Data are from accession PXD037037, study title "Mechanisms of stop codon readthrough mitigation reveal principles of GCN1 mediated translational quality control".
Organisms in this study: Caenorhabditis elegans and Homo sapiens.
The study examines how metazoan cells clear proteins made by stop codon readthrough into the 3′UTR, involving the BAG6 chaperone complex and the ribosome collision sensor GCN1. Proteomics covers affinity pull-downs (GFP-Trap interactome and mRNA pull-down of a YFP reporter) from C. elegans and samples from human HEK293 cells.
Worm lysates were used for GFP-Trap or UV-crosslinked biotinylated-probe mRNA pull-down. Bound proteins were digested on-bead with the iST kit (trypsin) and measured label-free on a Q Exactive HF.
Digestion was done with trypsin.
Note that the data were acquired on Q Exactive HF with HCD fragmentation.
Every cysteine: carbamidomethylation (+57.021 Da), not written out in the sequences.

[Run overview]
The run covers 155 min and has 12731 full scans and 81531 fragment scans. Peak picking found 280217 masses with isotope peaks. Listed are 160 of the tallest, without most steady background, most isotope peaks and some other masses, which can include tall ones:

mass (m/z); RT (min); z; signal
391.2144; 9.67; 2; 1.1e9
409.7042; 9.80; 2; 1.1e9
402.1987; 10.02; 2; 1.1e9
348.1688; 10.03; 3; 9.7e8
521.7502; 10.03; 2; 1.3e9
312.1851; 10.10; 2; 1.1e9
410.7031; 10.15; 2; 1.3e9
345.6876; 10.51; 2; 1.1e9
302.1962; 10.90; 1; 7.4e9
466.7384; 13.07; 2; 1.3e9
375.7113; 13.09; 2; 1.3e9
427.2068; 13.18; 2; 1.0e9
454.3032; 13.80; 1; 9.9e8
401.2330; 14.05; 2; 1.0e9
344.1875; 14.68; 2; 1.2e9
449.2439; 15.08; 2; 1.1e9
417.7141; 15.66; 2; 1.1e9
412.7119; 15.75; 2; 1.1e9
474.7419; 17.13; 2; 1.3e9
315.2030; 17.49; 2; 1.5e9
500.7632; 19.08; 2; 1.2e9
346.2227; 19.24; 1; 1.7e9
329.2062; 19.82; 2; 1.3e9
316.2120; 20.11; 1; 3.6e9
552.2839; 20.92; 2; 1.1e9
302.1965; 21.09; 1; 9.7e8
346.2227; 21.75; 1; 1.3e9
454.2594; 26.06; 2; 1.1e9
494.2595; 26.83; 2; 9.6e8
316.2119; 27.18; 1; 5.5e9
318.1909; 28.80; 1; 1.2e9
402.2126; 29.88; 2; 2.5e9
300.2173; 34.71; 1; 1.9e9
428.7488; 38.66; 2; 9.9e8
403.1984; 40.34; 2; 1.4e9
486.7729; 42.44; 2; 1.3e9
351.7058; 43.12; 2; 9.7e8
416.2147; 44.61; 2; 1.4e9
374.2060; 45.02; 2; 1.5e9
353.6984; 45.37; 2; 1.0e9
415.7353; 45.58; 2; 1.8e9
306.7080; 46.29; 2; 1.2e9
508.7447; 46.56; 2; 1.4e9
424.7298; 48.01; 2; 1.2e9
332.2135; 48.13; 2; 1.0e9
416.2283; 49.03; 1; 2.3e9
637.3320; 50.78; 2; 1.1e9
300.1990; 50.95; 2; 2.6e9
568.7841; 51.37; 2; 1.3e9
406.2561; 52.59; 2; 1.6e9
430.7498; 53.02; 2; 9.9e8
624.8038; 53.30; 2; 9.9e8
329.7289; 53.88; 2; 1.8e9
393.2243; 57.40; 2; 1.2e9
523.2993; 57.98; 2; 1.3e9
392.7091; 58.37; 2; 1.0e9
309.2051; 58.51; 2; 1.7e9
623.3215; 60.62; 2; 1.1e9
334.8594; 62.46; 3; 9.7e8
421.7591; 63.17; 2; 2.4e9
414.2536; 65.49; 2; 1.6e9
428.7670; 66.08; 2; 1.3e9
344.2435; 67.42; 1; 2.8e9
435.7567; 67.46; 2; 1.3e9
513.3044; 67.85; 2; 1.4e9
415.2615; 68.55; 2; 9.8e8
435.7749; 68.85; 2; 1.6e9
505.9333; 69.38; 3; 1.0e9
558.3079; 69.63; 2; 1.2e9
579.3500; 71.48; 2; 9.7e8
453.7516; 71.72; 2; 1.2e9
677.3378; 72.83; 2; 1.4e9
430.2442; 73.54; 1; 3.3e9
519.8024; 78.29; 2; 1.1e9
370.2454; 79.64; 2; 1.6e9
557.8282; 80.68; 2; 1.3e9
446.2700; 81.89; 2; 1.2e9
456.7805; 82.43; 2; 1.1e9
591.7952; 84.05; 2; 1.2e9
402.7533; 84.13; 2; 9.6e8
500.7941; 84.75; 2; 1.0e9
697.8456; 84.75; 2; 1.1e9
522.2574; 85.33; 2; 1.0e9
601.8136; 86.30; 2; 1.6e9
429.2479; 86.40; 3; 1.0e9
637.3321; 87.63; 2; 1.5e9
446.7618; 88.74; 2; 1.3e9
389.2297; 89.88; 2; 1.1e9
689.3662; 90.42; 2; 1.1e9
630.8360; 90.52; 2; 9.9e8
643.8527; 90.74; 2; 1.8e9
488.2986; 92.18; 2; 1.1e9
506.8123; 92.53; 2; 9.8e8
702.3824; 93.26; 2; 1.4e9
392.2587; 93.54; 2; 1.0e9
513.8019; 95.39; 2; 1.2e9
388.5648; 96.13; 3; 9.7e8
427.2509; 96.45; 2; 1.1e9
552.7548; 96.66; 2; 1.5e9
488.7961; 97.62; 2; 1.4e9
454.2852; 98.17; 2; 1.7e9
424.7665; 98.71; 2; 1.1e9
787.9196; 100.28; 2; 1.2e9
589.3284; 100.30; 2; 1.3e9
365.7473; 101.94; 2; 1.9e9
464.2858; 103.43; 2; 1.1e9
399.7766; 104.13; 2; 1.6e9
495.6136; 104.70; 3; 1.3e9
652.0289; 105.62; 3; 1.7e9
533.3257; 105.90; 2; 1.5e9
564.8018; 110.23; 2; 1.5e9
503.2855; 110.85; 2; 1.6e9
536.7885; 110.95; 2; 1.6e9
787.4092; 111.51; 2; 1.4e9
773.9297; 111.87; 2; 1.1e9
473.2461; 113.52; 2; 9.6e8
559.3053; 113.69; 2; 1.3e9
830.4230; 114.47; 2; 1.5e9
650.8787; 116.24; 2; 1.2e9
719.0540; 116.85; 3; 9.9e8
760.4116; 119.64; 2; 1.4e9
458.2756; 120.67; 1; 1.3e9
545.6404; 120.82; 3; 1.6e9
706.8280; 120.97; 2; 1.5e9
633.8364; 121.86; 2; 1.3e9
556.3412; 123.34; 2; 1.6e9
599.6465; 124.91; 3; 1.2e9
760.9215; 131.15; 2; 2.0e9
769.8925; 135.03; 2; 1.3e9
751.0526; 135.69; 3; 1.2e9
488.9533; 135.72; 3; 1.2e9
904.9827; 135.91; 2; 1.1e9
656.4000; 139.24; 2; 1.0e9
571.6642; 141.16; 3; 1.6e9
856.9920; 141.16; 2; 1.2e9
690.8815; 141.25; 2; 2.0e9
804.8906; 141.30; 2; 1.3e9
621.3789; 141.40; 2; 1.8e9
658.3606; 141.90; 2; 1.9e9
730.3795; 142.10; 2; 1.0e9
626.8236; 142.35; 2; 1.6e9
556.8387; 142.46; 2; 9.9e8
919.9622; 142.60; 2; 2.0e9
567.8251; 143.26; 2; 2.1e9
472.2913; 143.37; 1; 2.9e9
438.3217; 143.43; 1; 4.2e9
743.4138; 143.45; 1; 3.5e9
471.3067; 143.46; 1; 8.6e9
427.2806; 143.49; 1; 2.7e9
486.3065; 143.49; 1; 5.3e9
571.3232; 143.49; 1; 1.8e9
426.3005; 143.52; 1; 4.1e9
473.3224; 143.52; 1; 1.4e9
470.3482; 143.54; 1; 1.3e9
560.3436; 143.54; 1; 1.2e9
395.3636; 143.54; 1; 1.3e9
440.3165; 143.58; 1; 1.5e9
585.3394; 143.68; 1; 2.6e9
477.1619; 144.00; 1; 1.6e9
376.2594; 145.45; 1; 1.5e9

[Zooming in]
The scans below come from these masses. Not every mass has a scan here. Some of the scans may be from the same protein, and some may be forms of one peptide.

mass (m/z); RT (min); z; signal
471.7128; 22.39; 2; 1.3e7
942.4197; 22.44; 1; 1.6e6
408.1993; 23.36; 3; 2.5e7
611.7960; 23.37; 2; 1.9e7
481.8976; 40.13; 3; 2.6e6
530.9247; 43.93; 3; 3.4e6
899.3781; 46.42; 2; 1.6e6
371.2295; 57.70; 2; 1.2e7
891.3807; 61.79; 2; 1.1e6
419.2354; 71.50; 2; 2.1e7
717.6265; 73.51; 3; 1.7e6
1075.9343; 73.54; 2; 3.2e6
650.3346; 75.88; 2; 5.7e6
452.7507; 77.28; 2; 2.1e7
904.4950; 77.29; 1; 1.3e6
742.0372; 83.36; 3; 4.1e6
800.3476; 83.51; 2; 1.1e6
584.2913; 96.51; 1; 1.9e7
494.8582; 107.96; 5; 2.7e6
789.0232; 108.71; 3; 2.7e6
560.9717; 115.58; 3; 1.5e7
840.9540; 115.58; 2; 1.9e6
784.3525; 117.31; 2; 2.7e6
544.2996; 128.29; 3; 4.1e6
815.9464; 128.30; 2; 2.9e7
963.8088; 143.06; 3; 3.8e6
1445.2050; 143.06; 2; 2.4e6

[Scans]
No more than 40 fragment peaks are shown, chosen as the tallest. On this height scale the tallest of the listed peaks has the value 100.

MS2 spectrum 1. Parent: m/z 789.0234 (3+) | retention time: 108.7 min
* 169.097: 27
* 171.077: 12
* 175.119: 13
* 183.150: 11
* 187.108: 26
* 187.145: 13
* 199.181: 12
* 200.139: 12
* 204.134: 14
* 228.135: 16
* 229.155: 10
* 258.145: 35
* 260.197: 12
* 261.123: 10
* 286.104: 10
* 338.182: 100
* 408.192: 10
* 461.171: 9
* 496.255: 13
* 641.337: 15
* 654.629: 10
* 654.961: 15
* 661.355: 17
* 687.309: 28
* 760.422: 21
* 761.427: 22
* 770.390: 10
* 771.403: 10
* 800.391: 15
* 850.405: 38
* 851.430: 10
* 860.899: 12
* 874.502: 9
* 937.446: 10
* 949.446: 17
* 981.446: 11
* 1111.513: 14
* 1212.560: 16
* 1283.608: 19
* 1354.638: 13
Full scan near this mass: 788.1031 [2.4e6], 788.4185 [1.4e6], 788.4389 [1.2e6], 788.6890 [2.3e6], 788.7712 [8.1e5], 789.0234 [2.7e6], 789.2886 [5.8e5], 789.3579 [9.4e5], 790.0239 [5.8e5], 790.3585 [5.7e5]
Candidate: VSTDPSM[+15.9949]EFAATSSHIYADYR picked at isotope +1 - good / VSTDP[+15.9949]SMEFAATSSHIYADYR picked at isotope +1 - speculative
Source protein: Pyruvate kinase (pyk-2, Q23539)
Peak identities, assuming the first:
* 175.119 = y1
* 338.182 = y2
* 687.309 = y5
* 800.391 = y6
* 937.446 = y7
* 1111.513 = y9
* 1212.560 = y10
* 1283.608 = y11
* 1354.638 = y12
* 981.446 = y17²⁺
* 187.108 = b2
* 169.097 = b2-H2O
* 461.171 = internal-PSM[+15.9949]E

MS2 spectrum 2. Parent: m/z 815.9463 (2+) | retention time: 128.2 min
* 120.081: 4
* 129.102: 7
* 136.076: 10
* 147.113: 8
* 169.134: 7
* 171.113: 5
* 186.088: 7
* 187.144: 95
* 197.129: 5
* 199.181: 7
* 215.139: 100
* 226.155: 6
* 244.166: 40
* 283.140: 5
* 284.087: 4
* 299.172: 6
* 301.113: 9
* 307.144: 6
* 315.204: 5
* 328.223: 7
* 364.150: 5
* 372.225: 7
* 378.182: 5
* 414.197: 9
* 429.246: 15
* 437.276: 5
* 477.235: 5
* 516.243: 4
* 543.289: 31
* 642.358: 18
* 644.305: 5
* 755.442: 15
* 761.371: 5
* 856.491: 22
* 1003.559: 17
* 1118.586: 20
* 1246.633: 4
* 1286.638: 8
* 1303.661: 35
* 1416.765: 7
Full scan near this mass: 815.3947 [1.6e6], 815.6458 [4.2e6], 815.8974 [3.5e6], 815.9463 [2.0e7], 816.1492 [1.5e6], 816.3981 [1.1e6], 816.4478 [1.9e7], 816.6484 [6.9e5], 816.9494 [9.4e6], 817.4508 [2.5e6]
Candidate: TLIGQDFTLVNGGAPK - firm
Source protein: Peptidase_M13_N domain-containing protein (nep-17, O45569)
Peak identities:
* 147.113 = y1
* 244.166 = y2
* 315.204 = y3
* 372.225 = y4
* 429.246 = y5
* 543.289 = y6
* 642.358 = y7
* 755.442 = y8
* 856.491 = y9
* 1003.559 = y10
* 1118.586 = y11
* 1246.633 = y12
* 1303.661 = y13
* 215.139 = b2
* 328.223 = b3
* 129.102 = y1-H2O
* 226.155 = y2-H2O
* 1286.638 = y13-NH3
* 197.129 = b2-H2O
* 187.144 = a2
* 171.113 = internal-IG
* 186.088 = internal-GQ
* 283.140 = internal-GGAP
* 299.172 = internal-IGQ
* 301.113 = internal-GQD
* 364.150 = internal-DFT
* 414.197 = internal-IGQD
* 477.235 = internal-DFTL
* 120.081 = imm(F)

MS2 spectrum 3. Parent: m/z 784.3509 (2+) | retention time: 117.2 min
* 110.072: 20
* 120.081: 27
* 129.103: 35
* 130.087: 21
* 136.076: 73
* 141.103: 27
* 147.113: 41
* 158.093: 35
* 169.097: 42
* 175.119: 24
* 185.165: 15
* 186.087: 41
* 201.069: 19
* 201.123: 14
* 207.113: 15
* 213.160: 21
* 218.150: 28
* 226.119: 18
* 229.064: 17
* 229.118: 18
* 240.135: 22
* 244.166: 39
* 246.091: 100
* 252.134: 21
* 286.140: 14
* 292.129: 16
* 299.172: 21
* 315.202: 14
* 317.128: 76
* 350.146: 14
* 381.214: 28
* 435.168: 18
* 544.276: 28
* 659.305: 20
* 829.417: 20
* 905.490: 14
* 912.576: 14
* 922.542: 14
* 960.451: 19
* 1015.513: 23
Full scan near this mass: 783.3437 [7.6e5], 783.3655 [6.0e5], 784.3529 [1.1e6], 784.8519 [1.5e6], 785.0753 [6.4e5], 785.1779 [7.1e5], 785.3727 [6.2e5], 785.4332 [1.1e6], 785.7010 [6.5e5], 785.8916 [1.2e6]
Candidate: MNAYQMAVDYYAK - firm
Source protein: Peptidase_M13_N domain-containing protein (nep-17, O45569)
Peak identities:
* 147.113 = y1
* 218.150 = y2
* 381.214 = y3
* 544.276 = y4
* 659.305 = y5
* 829.417 = y7
* 960.451 = y8
* 246.091 = b2
* 317.128 = b3
* 129.103 = y1-H2O
* 130.087 = y1-NH3
* 201.123 = y2-NH3
* 229.064 = b2-NH3
* 158.093 = internal-NA-CO
* 186.087 = internal-NA
* 286.140 = internal-AVD
* 292.129 = internal-YQ
* 136.076 = imm(Y)

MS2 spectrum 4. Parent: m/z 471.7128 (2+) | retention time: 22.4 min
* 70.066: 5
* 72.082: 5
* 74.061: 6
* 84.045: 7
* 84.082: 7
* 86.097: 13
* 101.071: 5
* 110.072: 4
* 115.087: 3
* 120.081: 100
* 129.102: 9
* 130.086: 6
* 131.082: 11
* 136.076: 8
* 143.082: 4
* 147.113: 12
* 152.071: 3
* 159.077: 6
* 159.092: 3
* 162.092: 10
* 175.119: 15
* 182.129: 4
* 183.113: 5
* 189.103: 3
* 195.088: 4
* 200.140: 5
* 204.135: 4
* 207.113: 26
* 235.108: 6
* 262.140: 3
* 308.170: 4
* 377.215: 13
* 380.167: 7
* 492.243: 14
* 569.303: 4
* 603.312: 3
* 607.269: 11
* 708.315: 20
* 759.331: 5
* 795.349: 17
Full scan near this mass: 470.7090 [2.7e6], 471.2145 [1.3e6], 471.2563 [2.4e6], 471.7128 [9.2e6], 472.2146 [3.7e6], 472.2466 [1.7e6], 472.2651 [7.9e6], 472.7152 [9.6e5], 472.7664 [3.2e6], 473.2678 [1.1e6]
Candidate: FSTDDTTR - firm
Source protein: Peptidase_M13_N domain-containing protein (nep-17, O45569)
Peak identities:
* 175.119 = y1
* 377.215 = y3
* 492.243 = y4
* 607.269 = y5
* 708.315 = y6
* 795.349 = y7
* 235.108 = b2
* 207.113 = a2
* 74.061 = imm(T)
* 120.081 = imm(F)

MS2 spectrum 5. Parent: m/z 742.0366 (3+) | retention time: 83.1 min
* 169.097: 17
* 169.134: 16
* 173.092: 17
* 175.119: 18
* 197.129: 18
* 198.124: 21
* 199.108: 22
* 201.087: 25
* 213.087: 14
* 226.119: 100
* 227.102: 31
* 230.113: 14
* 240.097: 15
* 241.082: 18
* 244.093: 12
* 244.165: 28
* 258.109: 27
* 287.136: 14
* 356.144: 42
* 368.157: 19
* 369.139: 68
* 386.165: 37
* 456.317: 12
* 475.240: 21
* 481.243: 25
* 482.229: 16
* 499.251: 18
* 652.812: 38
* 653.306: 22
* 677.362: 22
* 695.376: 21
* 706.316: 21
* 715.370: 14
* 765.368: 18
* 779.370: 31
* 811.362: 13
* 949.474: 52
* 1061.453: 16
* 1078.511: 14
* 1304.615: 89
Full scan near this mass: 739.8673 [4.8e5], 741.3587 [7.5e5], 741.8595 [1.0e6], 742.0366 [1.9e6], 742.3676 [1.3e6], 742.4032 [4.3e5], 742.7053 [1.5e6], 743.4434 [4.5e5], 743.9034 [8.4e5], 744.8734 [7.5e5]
Candidate: QEQLPVPQPEEPEAAHEAPK - good
Source protein: Protein KRI1 homolog (CELE_F54C9.9, Q20760)
Peak identities:
* 244.165 = y2
* 949.474 = y9
* 475.240 = y9²⁺
* 1078.511 = y10
* 1304.615 = y12
* 652.812 = y12²⁺
* 765.368 = y14²⁺
* 258.109 = b2
* 386.165 = b3
* 499.251 = b4
* 695.376 = b6
* 240.097 = b2-H2O
* 241.082 = b2-NH3
* 368.157 = b3-H2O
* 369.139 = b3-NH3
* 481.243 = b4-H2O
* 482.229 = b4-NH3
* 677.362 = b6-H2O
* 230.113 = a2
* 169.097 = internal-AP
* 169.134 = internal-PV-CO
* 173.092 = internal-EA-CO
* 197.129 = internal-PV
* 198.124 = internal-PQ-CO
* 199.108 = internal-PE-CO
* 201.087 = internal-EA
* 226.119 = internal-PQ
* 227.102 = internal-PE
* 356.144 = internal-PEE

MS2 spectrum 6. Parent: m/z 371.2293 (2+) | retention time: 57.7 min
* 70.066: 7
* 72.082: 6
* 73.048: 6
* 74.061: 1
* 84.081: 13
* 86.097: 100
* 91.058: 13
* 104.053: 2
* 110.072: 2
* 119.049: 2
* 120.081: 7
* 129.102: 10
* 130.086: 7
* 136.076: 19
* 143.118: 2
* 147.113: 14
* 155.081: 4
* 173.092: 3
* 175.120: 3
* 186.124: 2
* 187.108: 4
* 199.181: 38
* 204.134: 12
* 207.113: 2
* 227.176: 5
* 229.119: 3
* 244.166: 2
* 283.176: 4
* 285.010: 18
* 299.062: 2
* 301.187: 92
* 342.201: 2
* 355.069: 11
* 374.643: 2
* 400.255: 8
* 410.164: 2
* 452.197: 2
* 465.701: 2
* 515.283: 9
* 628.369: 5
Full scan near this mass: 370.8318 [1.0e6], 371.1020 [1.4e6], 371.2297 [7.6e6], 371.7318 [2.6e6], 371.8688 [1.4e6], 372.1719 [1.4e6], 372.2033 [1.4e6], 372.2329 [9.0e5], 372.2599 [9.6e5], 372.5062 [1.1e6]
Candidate: LIDPGVK - tentative / LIDPVGK - speculative
Source protein: Carboxylesterase type B domain-containing protein (cest-9.1, Q93254), if the peptide is right
Peak identities, assuming the first:
* 147.113 = y1
* 400.255 = y4
* 515.283 = y5
* 628.369 = y6
* 227.176 = b2
* 342.201 = b3
* 129.102 = y1-H2O
* 130.086 = y1-NH3
* 199.181 = a2
* 155.081 = internal-PG
* 229.119 = internal-ID
* 70.066 = imm(P)
* 72.082 = imm(V)
* 84.081 = imm(K-NH3)
* 86.097 = imm(L/I)

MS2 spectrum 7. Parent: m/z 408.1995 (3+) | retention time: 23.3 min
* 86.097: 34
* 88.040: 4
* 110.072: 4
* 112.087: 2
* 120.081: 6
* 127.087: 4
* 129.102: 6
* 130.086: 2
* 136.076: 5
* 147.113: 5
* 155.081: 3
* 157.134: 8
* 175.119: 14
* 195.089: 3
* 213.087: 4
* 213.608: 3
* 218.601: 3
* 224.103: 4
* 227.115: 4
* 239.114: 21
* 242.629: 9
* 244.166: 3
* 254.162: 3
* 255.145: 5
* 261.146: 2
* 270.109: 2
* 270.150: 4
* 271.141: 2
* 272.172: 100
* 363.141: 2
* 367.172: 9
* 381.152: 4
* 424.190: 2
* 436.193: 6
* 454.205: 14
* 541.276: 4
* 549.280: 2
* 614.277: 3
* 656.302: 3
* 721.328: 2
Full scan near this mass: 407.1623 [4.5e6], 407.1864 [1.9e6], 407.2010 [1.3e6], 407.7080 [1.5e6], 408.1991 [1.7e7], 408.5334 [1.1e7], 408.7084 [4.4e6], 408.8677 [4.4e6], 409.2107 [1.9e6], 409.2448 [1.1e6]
Candidate: THQSLDGPDPR - firm
Source protein: Peptidase_M13_N domain-containing protein (nep-17, O45569)
Peak identities:
* 175.119 = y1
* 272.172 = y2
* 242.629 = y4²⁺
* 541.276 = y5
* 271.141 = y5²⁺
* 656.302 = y6
* 239.114 = b2
* 367.172 = b3
* 454.205 = b4
* 254.162 = y2-H2O
* 255.145 = y2-NH3
* 436.193 = b4-H2O
* 218.601 = b4-H2O²⁺
* 549.280 = b5-H2O
* 721.328 = b7-H2O
* 127.087 = internal-GP-CO
* 155.081 = internal-GP
* 213.087 = internal-PD
* 270.109 = internal-DGP
* 86.097 = imm(L/I)
* 88.040 = imm(D)
* 110.072 = imm(H)
* 112.087 = imm(R-NH3)

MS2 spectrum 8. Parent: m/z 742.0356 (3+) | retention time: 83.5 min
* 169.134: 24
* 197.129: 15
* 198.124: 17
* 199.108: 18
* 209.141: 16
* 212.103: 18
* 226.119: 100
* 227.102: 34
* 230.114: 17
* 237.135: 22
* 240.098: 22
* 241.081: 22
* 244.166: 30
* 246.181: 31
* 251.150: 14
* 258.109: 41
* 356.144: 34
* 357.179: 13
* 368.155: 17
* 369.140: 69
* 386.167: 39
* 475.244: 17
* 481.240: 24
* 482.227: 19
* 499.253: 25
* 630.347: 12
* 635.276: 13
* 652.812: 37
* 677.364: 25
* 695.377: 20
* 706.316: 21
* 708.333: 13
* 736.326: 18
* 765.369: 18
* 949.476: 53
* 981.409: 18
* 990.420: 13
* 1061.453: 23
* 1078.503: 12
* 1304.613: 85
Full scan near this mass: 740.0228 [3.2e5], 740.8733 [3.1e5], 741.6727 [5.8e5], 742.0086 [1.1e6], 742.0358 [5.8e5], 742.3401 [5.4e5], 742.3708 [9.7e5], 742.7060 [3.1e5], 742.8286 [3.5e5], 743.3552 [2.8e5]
Same precursor as scan 5 and at about the same time. Shared peaks include that scan's b4, b6, y2, y9, y9²⁺, y12, y12²⁺ and y14²⁺.
Candidate: QEQLPVPQPEEPEAAHEAPK - good
Source protein: Protein KRI1 homolog (CELE_F54C9.9, Q20760)
Peak identities:
* 244.166 = y2
* 949.476 = y9
* 475.244 = y9²⁺
* 1304.613 = y12
* 652.812 = y12²⁺
* 765.369 = y14²⁺
* 258.109 = b2
* 386.167 = b3
* 499.253 = b4
* 695.377 = b6
* 708.333 = y13-NH3²⁺
* 240.098 = b2-H2O
* 241.081 = b2-NH3
* 368.155 = b3-H2O
* 369.140 = b3-NH3
* 481.240 = b4-H2O
* 482.227 = b4-NH3
* 677.364 = b6-H2O
* 230.114 = a2
* 169.134 = internal-PV-CO
* 197.129 = internal-PV
* 198.124 = internal-PQ-CO
* 199.108 = internal-PE-CO
* 226.119 = internal-PQ
* 227.102 = internal-PE
* 356.144 = internal-PEE
* 635.276 = internal-PEAAHE

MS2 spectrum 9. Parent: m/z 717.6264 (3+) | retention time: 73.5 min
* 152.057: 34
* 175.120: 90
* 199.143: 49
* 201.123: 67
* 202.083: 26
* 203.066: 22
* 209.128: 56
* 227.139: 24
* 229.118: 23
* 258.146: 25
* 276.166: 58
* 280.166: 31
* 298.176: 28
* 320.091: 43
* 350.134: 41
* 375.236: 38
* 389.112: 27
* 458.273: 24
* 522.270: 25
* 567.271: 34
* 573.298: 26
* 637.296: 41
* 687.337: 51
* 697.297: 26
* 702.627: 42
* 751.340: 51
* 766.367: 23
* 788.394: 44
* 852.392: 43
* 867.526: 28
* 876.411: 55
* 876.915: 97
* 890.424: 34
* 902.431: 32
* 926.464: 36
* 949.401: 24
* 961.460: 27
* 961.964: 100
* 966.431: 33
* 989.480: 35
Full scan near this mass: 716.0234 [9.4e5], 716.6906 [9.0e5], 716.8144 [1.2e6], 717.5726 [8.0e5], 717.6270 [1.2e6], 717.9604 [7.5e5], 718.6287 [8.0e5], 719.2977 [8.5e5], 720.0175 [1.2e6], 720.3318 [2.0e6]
Candidate: GDM[+15.9949]SFDISDNSNTNDM[+15.9949]VTR - firm
Source protein: Peptidase_M13_N domain-containing protein (nep-17, O45569)
Peak identities:
* 175.120 = y1
* 276.166 = y2
* 375.236 = y3
* 522.270 = y4
* 637.296 = y5
* 751.340 = y6
* 852.392 = y7
* 966.431 = y8
* 320.091 = b3
* 458.273 = y4-CH4SO
* 573.298 = y5-CH4SO
* 687.337 = y6-CH4SO
* 788.394 = y7-CH4SO
* 902.431 = y8-CH4SO
* 949.401 = y8-NH3
* 389.112 = b4-H2O
* 350.134 = internal-SFD

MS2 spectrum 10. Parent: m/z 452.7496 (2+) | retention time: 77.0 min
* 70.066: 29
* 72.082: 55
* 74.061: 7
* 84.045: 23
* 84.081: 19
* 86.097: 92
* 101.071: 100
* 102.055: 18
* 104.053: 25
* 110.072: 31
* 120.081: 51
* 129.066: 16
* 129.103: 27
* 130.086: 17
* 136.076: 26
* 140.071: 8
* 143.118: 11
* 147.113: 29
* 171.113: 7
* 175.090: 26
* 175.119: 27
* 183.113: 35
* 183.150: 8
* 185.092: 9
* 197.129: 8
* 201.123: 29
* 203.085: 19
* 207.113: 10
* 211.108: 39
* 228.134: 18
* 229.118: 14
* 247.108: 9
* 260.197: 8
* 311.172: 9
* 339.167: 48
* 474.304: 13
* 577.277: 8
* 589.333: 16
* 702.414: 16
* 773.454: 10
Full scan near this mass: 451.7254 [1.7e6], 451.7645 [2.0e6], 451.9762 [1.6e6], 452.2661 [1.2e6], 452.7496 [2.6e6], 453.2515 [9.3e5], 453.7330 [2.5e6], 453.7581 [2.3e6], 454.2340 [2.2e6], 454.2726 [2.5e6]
Candidate: MALDVVTR - firm
Source protein: Peptidase_M13_N domain-containing protein (nep-17, O45569)
Peak identities:
* 175.119 = y1
* 474.304 = y4
* 589.333 = y5
* 702.414 = y6
* 773.454 = y7
* 203.085 = b2
* 175.090 = a2
* 72.082 = imm(V)
* 74.061 = imm(T)
* 86.097 = imm(L/I)
* 104.053 = imm(M)

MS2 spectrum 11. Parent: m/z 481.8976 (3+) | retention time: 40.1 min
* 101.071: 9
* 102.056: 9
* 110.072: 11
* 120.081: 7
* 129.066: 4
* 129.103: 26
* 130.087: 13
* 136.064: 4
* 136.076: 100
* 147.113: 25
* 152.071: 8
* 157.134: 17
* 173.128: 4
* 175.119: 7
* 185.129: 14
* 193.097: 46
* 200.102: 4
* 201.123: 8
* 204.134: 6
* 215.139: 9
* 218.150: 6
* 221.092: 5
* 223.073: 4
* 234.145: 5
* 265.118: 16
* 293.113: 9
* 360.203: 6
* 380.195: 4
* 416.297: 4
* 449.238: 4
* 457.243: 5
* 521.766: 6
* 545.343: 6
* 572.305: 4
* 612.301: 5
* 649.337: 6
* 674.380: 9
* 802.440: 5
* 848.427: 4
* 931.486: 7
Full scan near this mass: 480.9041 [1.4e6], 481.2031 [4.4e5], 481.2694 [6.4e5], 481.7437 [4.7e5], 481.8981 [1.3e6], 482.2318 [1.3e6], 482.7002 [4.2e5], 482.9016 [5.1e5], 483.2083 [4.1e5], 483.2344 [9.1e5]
Candidate: GYYEEQEEIRK - firm
Source protein: Protein KRI1 homolog (CELE_F54C9.9, Q20760)
Peak identities:
* 147.113 = y1
* 416.297 = y3
* 545.343 = y4
* 674.380 = y5
* 802.440 = y6
* 931.486 = y7
* 612.301 = y9²⁺
* 221.092 = b2
* 129.103 = y1-H2O
* 130.087 = y1-NH3
* 457.243 = y7-H2O²⁺
* 521.766 = y8-H2O²⁺
* 193.097 = a2
* 265.118 = internal-YE-CO
* 293.113 = internal-YE
* 101.071 = imm(Q)
* 102.056 = imm(E)
* 136.076 = imm(Y)

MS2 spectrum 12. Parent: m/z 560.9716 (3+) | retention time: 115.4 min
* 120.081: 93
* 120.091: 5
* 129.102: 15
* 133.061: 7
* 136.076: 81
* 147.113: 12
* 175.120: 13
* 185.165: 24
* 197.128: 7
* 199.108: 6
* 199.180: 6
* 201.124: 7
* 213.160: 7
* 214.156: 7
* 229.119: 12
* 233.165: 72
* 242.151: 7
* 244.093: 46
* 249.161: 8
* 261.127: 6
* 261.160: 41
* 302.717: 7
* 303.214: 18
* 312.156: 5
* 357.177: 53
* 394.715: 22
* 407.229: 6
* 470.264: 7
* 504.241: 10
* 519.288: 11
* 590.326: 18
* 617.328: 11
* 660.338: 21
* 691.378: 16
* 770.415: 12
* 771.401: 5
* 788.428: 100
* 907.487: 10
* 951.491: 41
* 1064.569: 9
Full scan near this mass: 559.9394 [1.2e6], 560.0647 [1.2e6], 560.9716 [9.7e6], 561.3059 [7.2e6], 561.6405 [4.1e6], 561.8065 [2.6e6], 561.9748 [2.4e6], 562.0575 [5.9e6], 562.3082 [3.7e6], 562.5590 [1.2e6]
Candidate: LFIDQIYPTATDRK - firm
Source protein: Peptidase_M13_N domain-containing protein (nep-17, O45569)
Peak identities:
* 147.113 = y1
* 303.214 = y2
* 519.288 = y4
* 590.326 = y5
* 691.378 = y6
* 788.428 = y7
* 394.715 = y7²⁺
* 951.491 = y8
* 1064.569 = y9
* 261.160 = b2
* 617.328 = b5
* 129.102 = y1-H2O
* 770.415 = y7-H2O
* 771.401 = y7-NH3
* 233.165 = a2
* 199.108 = internal-PT
* 201.124 = internal-ID-CO
* 214.156 = internal-QI-CO
* 229.119 = internal-ID
* 242.151 = internal-QI
* 244.093 = internal-DQ
* 357.177 = internal-IDQ
* 470.264 = internal-IDQI
* 120.081 = imm(F)
* 136.076 = imm(Y)

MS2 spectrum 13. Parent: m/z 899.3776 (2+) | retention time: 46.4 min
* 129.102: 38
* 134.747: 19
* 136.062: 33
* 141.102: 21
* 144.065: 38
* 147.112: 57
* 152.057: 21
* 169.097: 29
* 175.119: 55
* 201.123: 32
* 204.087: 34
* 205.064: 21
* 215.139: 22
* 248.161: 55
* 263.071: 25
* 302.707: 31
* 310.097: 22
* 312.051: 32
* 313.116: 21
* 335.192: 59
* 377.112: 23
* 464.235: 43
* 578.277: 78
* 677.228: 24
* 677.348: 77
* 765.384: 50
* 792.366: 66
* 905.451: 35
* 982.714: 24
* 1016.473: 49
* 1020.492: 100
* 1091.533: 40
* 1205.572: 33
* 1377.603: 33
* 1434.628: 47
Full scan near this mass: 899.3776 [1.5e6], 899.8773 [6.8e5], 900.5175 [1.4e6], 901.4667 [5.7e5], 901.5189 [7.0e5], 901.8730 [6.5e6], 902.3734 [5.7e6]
Candidate: TDM[+15.9949]GGDNADLDVNESTK - firm
Source protein: DeHydrogenases, Short chain (C30G12.2, Q09486)
Peak identities:
* 147.112 = y1
* 248.161 = y2
* 335.192 = y3
* 464.235 = y4
* 578.277 = y5
* 677.348 = y6
* 792.366 = y7
* 905.451 = y8
* 1020.492 = y9
* 1091.533 = y10
* 1205.572 = y11
* 1377.603 = y13
* 1434.628 = y14
* 129.102 = y1-H2O
* 205.064 = internal-M[+15.9949]G
* 263.071 = internal-DM[+15.9949]
* 377.112 = internal-DM[+15.9949]GG

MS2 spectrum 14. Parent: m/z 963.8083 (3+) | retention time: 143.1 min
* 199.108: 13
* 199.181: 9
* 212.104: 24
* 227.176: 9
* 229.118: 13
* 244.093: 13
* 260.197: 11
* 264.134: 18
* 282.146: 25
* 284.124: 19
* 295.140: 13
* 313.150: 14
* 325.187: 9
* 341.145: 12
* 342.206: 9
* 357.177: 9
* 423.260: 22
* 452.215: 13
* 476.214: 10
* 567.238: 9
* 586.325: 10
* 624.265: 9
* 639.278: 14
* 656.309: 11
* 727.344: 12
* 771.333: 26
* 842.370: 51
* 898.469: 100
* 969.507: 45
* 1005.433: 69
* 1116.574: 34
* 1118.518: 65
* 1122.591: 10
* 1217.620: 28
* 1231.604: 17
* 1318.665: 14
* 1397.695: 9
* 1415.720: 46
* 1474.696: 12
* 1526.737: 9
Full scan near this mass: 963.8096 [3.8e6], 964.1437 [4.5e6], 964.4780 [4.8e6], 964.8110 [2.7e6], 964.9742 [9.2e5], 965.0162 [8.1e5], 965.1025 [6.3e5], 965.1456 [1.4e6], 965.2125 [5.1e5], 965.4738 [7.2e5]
Candidate: DPAGPEGFAYLIDQPTTFAPNTYYLK - firm
Source protein: Peptidase_M13_N domain-containing protein (nep-17, O45569)
Peak identities:
* 260.197 = y2
* 423.260 = y3
* 586.325 = y4
* 898.469 = y7
* 969.507 = y8
* 1116.574 = y9
* 1217.620 = y10
* 1318.665 = y11
* 1415.720 = y12
* 284.124 = b3
* 341.145 = b4
* 567.238 = b6
* 624.265 = b7
* 771.333 = b8
* 842.370 = b9
* 1005.433 = b10
* 1118.518 = b11
* 1231.604 = b12
* 1474.696 = b14
* 313.150 = a4
* 199.108 = internal-PT
* 199.181 = internal-LI-CO
* 212.104 = internal-PN
* 227.176 = internal-LI
* 229.118 = internal-ID
* 244.093 = internal-DQ
* 342.206 = internal-LID
* 357.177 = internal-IDQ
* 452.215 = internal-PAGPE
* 476.214 = internal-PNTY
* 639.278 = internal-PNTYY

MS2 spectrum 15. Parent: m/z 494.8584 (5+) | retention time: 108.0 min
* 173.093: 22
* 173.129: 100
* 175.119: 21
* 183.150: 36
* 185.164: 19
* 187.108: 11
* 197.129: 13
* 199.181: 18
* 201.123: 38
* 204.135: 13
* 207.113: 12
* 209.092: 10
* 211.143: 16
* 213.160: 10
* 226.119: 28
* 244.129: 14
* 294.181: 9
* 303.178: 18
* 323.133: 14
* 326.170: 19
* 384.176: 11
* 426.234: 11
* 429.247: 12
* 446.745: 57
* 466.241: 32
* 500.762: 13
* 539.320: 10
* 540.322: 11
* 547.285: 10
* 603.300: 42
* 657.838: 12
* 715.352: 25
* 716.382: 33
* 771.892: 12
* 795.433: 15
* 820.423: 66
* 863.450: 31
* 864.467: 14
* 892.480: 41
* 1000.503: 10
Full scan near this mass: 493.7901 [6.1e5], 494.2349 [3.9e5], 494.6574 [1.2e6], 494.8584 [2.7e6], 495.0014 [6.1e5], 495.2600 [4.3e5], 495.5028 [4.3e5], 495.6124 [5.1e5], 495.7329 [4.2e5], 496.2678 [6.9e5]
Candidate: ATSLVDDKPIDLNSHFIHYGAR picked at isotope +1 - firm
Source protein: Alpha-mannosidase (aman-2, Q2PJ74)
Peak identities:
* 175.119 = y1
* 303.178 = y3
* 466.241 = y4
* 603.300 = y5
* 716.382 = y6
* 863.450 = y7
* 1000.503 = y8
* 500.762 = y8²⁺
* 657.838 = y11²⁺
* 715.352 = y12²⁺
* 771.892 = y13²⁺
* 820.423 = y14²⁺
* 547.285 = y14³⁺
* 173.093 = b2
* 326.170 = internal-PID

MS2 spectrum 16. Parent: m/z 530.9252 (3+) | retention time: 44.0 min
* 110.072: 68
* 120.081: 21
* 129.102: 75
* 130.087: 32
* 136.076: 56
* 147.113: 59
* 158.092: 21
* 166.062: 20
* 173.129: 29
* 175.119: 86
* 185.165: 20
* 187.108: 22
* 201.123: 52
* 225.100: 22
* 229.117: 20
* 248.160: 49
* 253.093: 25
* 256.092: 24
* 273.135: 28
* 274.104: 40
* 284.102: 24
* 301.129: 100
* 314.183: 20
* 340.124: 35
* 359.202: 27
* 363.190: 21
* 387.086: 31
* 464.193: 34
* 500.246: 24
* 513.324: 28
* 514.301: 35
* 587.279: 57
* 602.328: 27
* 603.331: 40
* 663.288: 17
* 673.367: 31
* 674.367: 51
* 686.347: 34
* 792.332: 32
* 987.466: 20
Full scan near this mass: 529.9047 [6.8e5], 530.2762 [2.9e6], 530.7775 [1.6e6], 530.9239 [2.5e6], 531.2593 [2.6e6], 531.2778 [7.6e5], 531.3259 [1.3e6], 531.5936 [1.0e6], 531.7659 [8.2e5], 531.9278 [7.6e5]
Candidate: YHYAQELVSHDTK - firm
Source protein: 60S ribosomal export protein NMD3 (CELE_T25G3.3, Q22792)
Peak identities:
* 147.113 = y1
* 248.160 = y2
* 363.190 = y3
* 500.246 = y4
* 587.279 = y5
* 686.347 = y6
* 301.129 = b2
* 464.193 = b3
* 663.288 = b5
* 792.332 = b6
* 129.102 = y1-H2O
* 130.087 = y1-NH3
* 987.466 = b8-NH3
* 273.135 = a2
* 187.108 = internal-VS
* 225.100 = internal-SH
* 253.093 = internal-HD
* 340.124 = internal-SHD
* 110.072 = imm(H)
* 136.076 = imm(Y)

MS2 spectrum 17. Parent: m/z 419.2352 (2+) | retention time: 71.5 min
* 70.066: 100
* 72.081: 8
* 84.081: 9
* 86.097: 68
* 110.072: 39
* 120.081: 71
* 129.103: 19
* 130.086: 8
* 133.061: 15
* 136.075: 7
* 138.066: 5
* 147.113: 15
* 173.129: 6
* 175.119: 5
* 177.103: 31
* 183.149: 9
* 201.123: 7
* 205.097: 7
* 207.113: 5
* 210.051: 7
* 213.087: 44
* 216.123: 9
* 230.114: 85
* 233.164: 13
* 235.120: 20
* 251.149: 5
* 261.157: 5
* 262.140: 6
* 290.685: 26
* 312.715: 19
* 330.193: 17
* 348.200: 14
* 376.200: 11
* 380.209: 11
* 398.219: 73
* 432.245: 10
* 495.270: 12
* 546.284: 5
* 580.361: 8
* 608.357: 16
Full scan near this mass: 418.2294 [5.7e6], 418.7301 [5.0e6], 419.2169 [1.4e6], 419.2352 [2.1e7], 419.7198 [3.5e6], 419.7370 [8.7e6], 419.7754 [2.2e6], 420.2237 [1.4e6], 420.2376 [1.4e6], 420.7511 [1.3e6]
Candidate: FLHPIPN - good
Source protein: DeHydrogenases, Short chain (C30G12.2, Q09486)
Peak identities:
* 133.061 = y1
* 230.114 = y2
* 261.157 = b2
* 398.219 = b3
* 495.270 = b4
* 608.357 = b5
* 213.087 = y2-NH3
* 380.209 = b3-H2O
* 233.164 = a2
* 580.361 = a5
* 235.120 = internal-HP
* 251.149 = internal-LH
* 70.066 = imm(P)
* 86.097 = imm(L/I)
* 110.072 = imm(H)
* 120.081 = imm(F)

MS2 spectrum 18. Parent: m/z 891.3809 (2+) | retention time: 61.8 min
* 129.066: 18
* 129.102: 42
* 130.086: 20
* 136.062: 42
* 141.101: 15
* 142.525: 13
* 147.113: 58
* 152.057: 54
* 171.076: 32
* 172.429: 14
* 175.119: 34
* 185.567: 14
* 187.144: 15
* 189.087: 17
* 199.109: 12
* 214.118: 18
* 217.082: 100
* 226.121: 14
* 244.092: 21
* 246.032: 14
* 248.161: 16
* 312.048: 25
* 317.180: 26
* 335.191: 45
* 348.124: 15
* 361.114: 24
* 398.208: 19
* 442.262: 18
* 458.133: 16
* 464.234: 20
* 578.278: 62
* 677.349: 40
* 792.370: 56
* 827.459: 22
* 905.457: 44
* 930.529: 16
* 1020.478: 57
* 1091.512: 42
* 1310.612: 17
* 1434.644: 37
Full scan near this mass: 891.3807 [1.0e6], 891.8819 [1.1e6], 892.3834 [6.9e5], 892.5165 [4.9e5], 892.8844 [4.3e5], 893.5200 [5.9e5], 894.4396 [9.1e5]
Compared with scan 13, the neutral mass is about 15.99 Da lighter. The peaks in common include scan 13's y4, y5, y6, y7, y8, y9, y10 and y14.
Candidate: TDMGGDNADLDVNESTK - firm
Source protein: DeHydrogenases, Short chain (C30G12.2, Q09486)
Peak identities:
* 147.113 = y1
* 248.161 = y2
* 335.191 = y3
* 464.234 = y4
* 578.278 = y5
* 677.349 = y6
* 792.370 = y7
* 905.457 = y8
* 1020.478 = y9
* 1091.512 = y10
* 1434.644 = y14
* 217.082 = b2
* 348.124 = b3
* 129.102 = y1-H2O
* 130.086 = y1-NH3
* 317.180 = y3-H2O
* 189.087 = a2
* 214.118 = internal-VN
* 244.092 = internal-NE
* 361.114 = internal-DMGG

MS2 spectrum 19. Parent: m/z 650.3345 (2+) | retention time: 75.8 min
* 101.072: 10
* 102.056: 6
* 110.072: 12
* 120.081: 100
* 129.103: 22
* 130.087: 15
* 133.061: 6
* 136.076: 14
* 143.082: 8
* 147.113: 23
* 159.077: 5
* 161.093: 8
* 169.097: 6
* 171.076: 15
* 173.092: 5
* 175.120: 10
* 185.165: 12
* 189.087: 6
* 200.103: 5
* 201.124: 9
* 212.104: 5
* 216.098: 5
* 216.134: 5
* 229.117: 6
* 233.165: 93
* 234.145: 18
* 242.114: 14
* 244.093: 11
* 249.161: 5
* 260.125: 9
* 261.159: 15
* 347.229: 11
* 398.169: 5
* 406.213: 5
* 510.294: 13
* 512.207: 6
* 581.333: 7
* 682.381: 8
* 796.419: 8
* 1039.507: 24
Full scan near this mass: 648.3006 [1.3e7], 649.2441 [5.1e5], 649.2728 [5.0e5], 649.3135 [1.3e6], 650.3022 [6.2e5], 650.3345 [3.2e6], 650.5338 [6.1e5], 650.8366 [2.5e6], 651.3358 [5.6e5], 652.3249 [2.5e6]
Candidate: FIDQNTAYLSK - firm
Source protein: Peptidase_M13_N domain-containing protein (nep-17, O45569)
Peak identities:
* 147.113 = y1
* 234.145 = y2
* 347.229 = y3
* 510.294 = y4
* 581.333 = y5
* 682.381 = y6
* 796.419 = y7
* 1039.507 = y9
* 261.159 = b2
* 129.103 = y1-H2O
* 130.087 = y1-NH3
* 216.134 = y2-H2O
* 233.165 = a2
* 173.092 = internal-TA
* 201.124 = internal-LS
* 216.098 = internal-NT
* 229.117 = internal-ID
* 244.093 = internal-DQ
* 101.072 = imm(Q)
* 120.081 = imm(F)
* 136.076 = imm(Y)

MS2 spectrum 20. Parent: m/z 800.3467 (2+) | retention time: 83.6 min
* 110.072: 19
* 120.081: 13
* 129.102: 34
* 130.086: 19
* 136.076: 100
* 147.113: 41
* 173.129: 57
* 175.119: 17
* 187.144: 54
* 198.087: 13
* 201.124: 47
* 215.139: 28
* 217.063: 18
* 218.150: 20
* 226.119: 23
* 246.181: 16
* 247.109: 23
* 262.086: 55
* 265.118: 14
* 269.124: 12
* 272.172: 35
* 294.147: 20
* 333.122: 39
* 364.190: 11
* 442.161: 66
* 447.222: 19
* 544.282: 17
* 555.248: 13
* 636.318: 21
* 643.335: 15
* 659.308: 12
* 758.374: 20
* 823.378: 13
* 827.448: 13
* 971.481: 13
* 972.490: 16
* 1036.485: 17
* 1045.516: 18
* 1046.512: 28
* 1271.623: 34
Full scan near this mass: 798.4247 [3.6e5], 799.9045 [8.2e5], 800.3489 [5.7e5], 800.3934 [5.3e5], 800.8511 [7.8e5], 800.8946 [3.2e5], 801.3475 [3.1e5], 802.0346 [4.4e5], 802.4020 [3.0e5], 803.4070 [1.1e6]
Relative to scan 3, the neutral mass is about 31.99 Da heavier. Recurring here: that scan's y1, y2, y4 and y5.
Candidate: M[+15.9949]NAYQM[+15.9949]AVDYYAK - firm
Source protein: Peptidase_M13_N domain-containing protein (nep-17, O45569)
Peak identities:
* 147.113 = y1
* 218.150 = y2
* 544.282 = y4
* 659.308 = y5
* 758.374 = y6
* 262.086 = b2
* 333.122 = b3
* 129.102 = y1-H2O
* 130.086 = y1-NH3
* 201.124 = y2-NH3
* 364.190 = y3-NH3
* 198.087 = b2-CH4SO
* 269.124 = b3-CH4SO
* 442.161 = internal-DYY
* 136.076 = imm(Y)

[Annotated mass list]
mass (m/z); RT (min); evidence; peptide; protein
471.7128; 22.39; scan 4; FSTDDTTR; nep-17
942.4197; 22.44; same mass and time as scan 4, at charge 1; FSTDDTTR; nep-17
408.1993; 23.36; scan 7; THQSLDGPDPR; nep-17
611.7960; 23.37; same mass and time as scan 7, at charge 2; THQSLDGPDPR; nep-17
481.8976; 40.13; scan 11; GYYEEQEEIRK; Protein KRI1 homolog (Q20760)
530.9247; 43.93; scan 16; YHYAQELVSHDTK; 60S ribosomal export protein NMD3 (Q22792)
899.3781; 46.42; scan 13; TDM[+15.9949]GGDNADLDVNESTK; C30G12.2
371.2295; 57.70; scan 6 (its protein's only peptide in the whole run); LIDPGVK (uncertain); cest-9.1, if the peptide is right (rests on one peptide)
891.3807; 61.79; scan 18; TDMGGDNADLDVNESTK; C30G12.2
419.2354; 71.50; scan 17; FLHPIPN; C30G12.2
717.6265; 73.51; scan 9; GDM[+15.9949]SFDISDNSNTNDM[+15.9949]VTR; nep-17
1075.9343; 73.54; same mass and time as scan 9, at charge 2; GDM[+15.9949]SFDISDNSNTNDM[+15.9949]VTR; nep-17
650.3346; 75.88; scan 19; FIDQNTAYLSK; nep-17
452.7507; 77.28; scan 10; MALDVVTR; nep-17
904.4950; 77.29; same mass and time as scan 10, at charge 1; MALDVVTR; nep-17
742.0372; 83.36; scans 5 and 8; QEQLPVPQPEEPEAAHEAPK; Protein KRI1 homolog (Q20760)
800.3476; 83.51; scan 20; M[+15.9949]NAYQM[+15.9949]AVDYYAK; nep-17
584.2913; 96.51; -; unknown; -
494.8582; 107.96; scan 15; ATSLVDDKPIDLNSHFIHYGAR picked at isotope +1; aman-2
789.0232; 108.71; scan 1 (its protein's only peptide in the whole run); VSTDPSM[+15.9949]EFAATSSHIYADYR picked at isotope +1 (site uncertain); pyk-2 (rests on one peptide)
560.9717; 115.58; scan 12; LFIDQIYPTATDRK; nep-17
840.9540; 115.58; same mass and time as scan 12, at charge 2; LFIDQIYPTATDRK; nep-17
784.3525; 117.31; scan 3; MNAYQMAVDYYAK; nep-17
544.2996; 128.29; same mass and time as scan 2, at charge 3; TLIGQDFTLVNGGAPK; nep-17
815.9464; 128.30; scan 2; TLIGQDFTLVNGGAPK; nep-17
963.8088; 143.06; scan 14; DPAGPEGFAYLIDQPTTFAPNTYYLK; nep-17
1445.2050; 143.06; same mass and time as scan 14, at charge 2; DPAGPEGFAYLIDQPTTFAPNTYYLK; nep-17

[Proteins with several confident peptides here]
- Scans 2, 3, 4, 7, 9, 10, 12, 14, 19 and 20: 9 peptides of Peptidase_M13_N domain-containing protein (nep-17, O45569). These scans cover residues 128-146, 253-278, 329-336, 496-509, 866-878, 973-988, 1030-1040, 1058-1065 and 1493-1503 of its 1589 residues.
- Scans 5, 8 and 11: 2 peptides of Protein KRI1 homolog (CELE_F54C9.9, Q20760). These scans cover residues 158-168 and 673-692 of its 740 residues.
- Scans 13, 17 and 18: 2 peptides of DeHydrogenases, Short chain (C30G12.2, Q09486). These scans cover residues 233-249 and 270-276 of its 276 residues.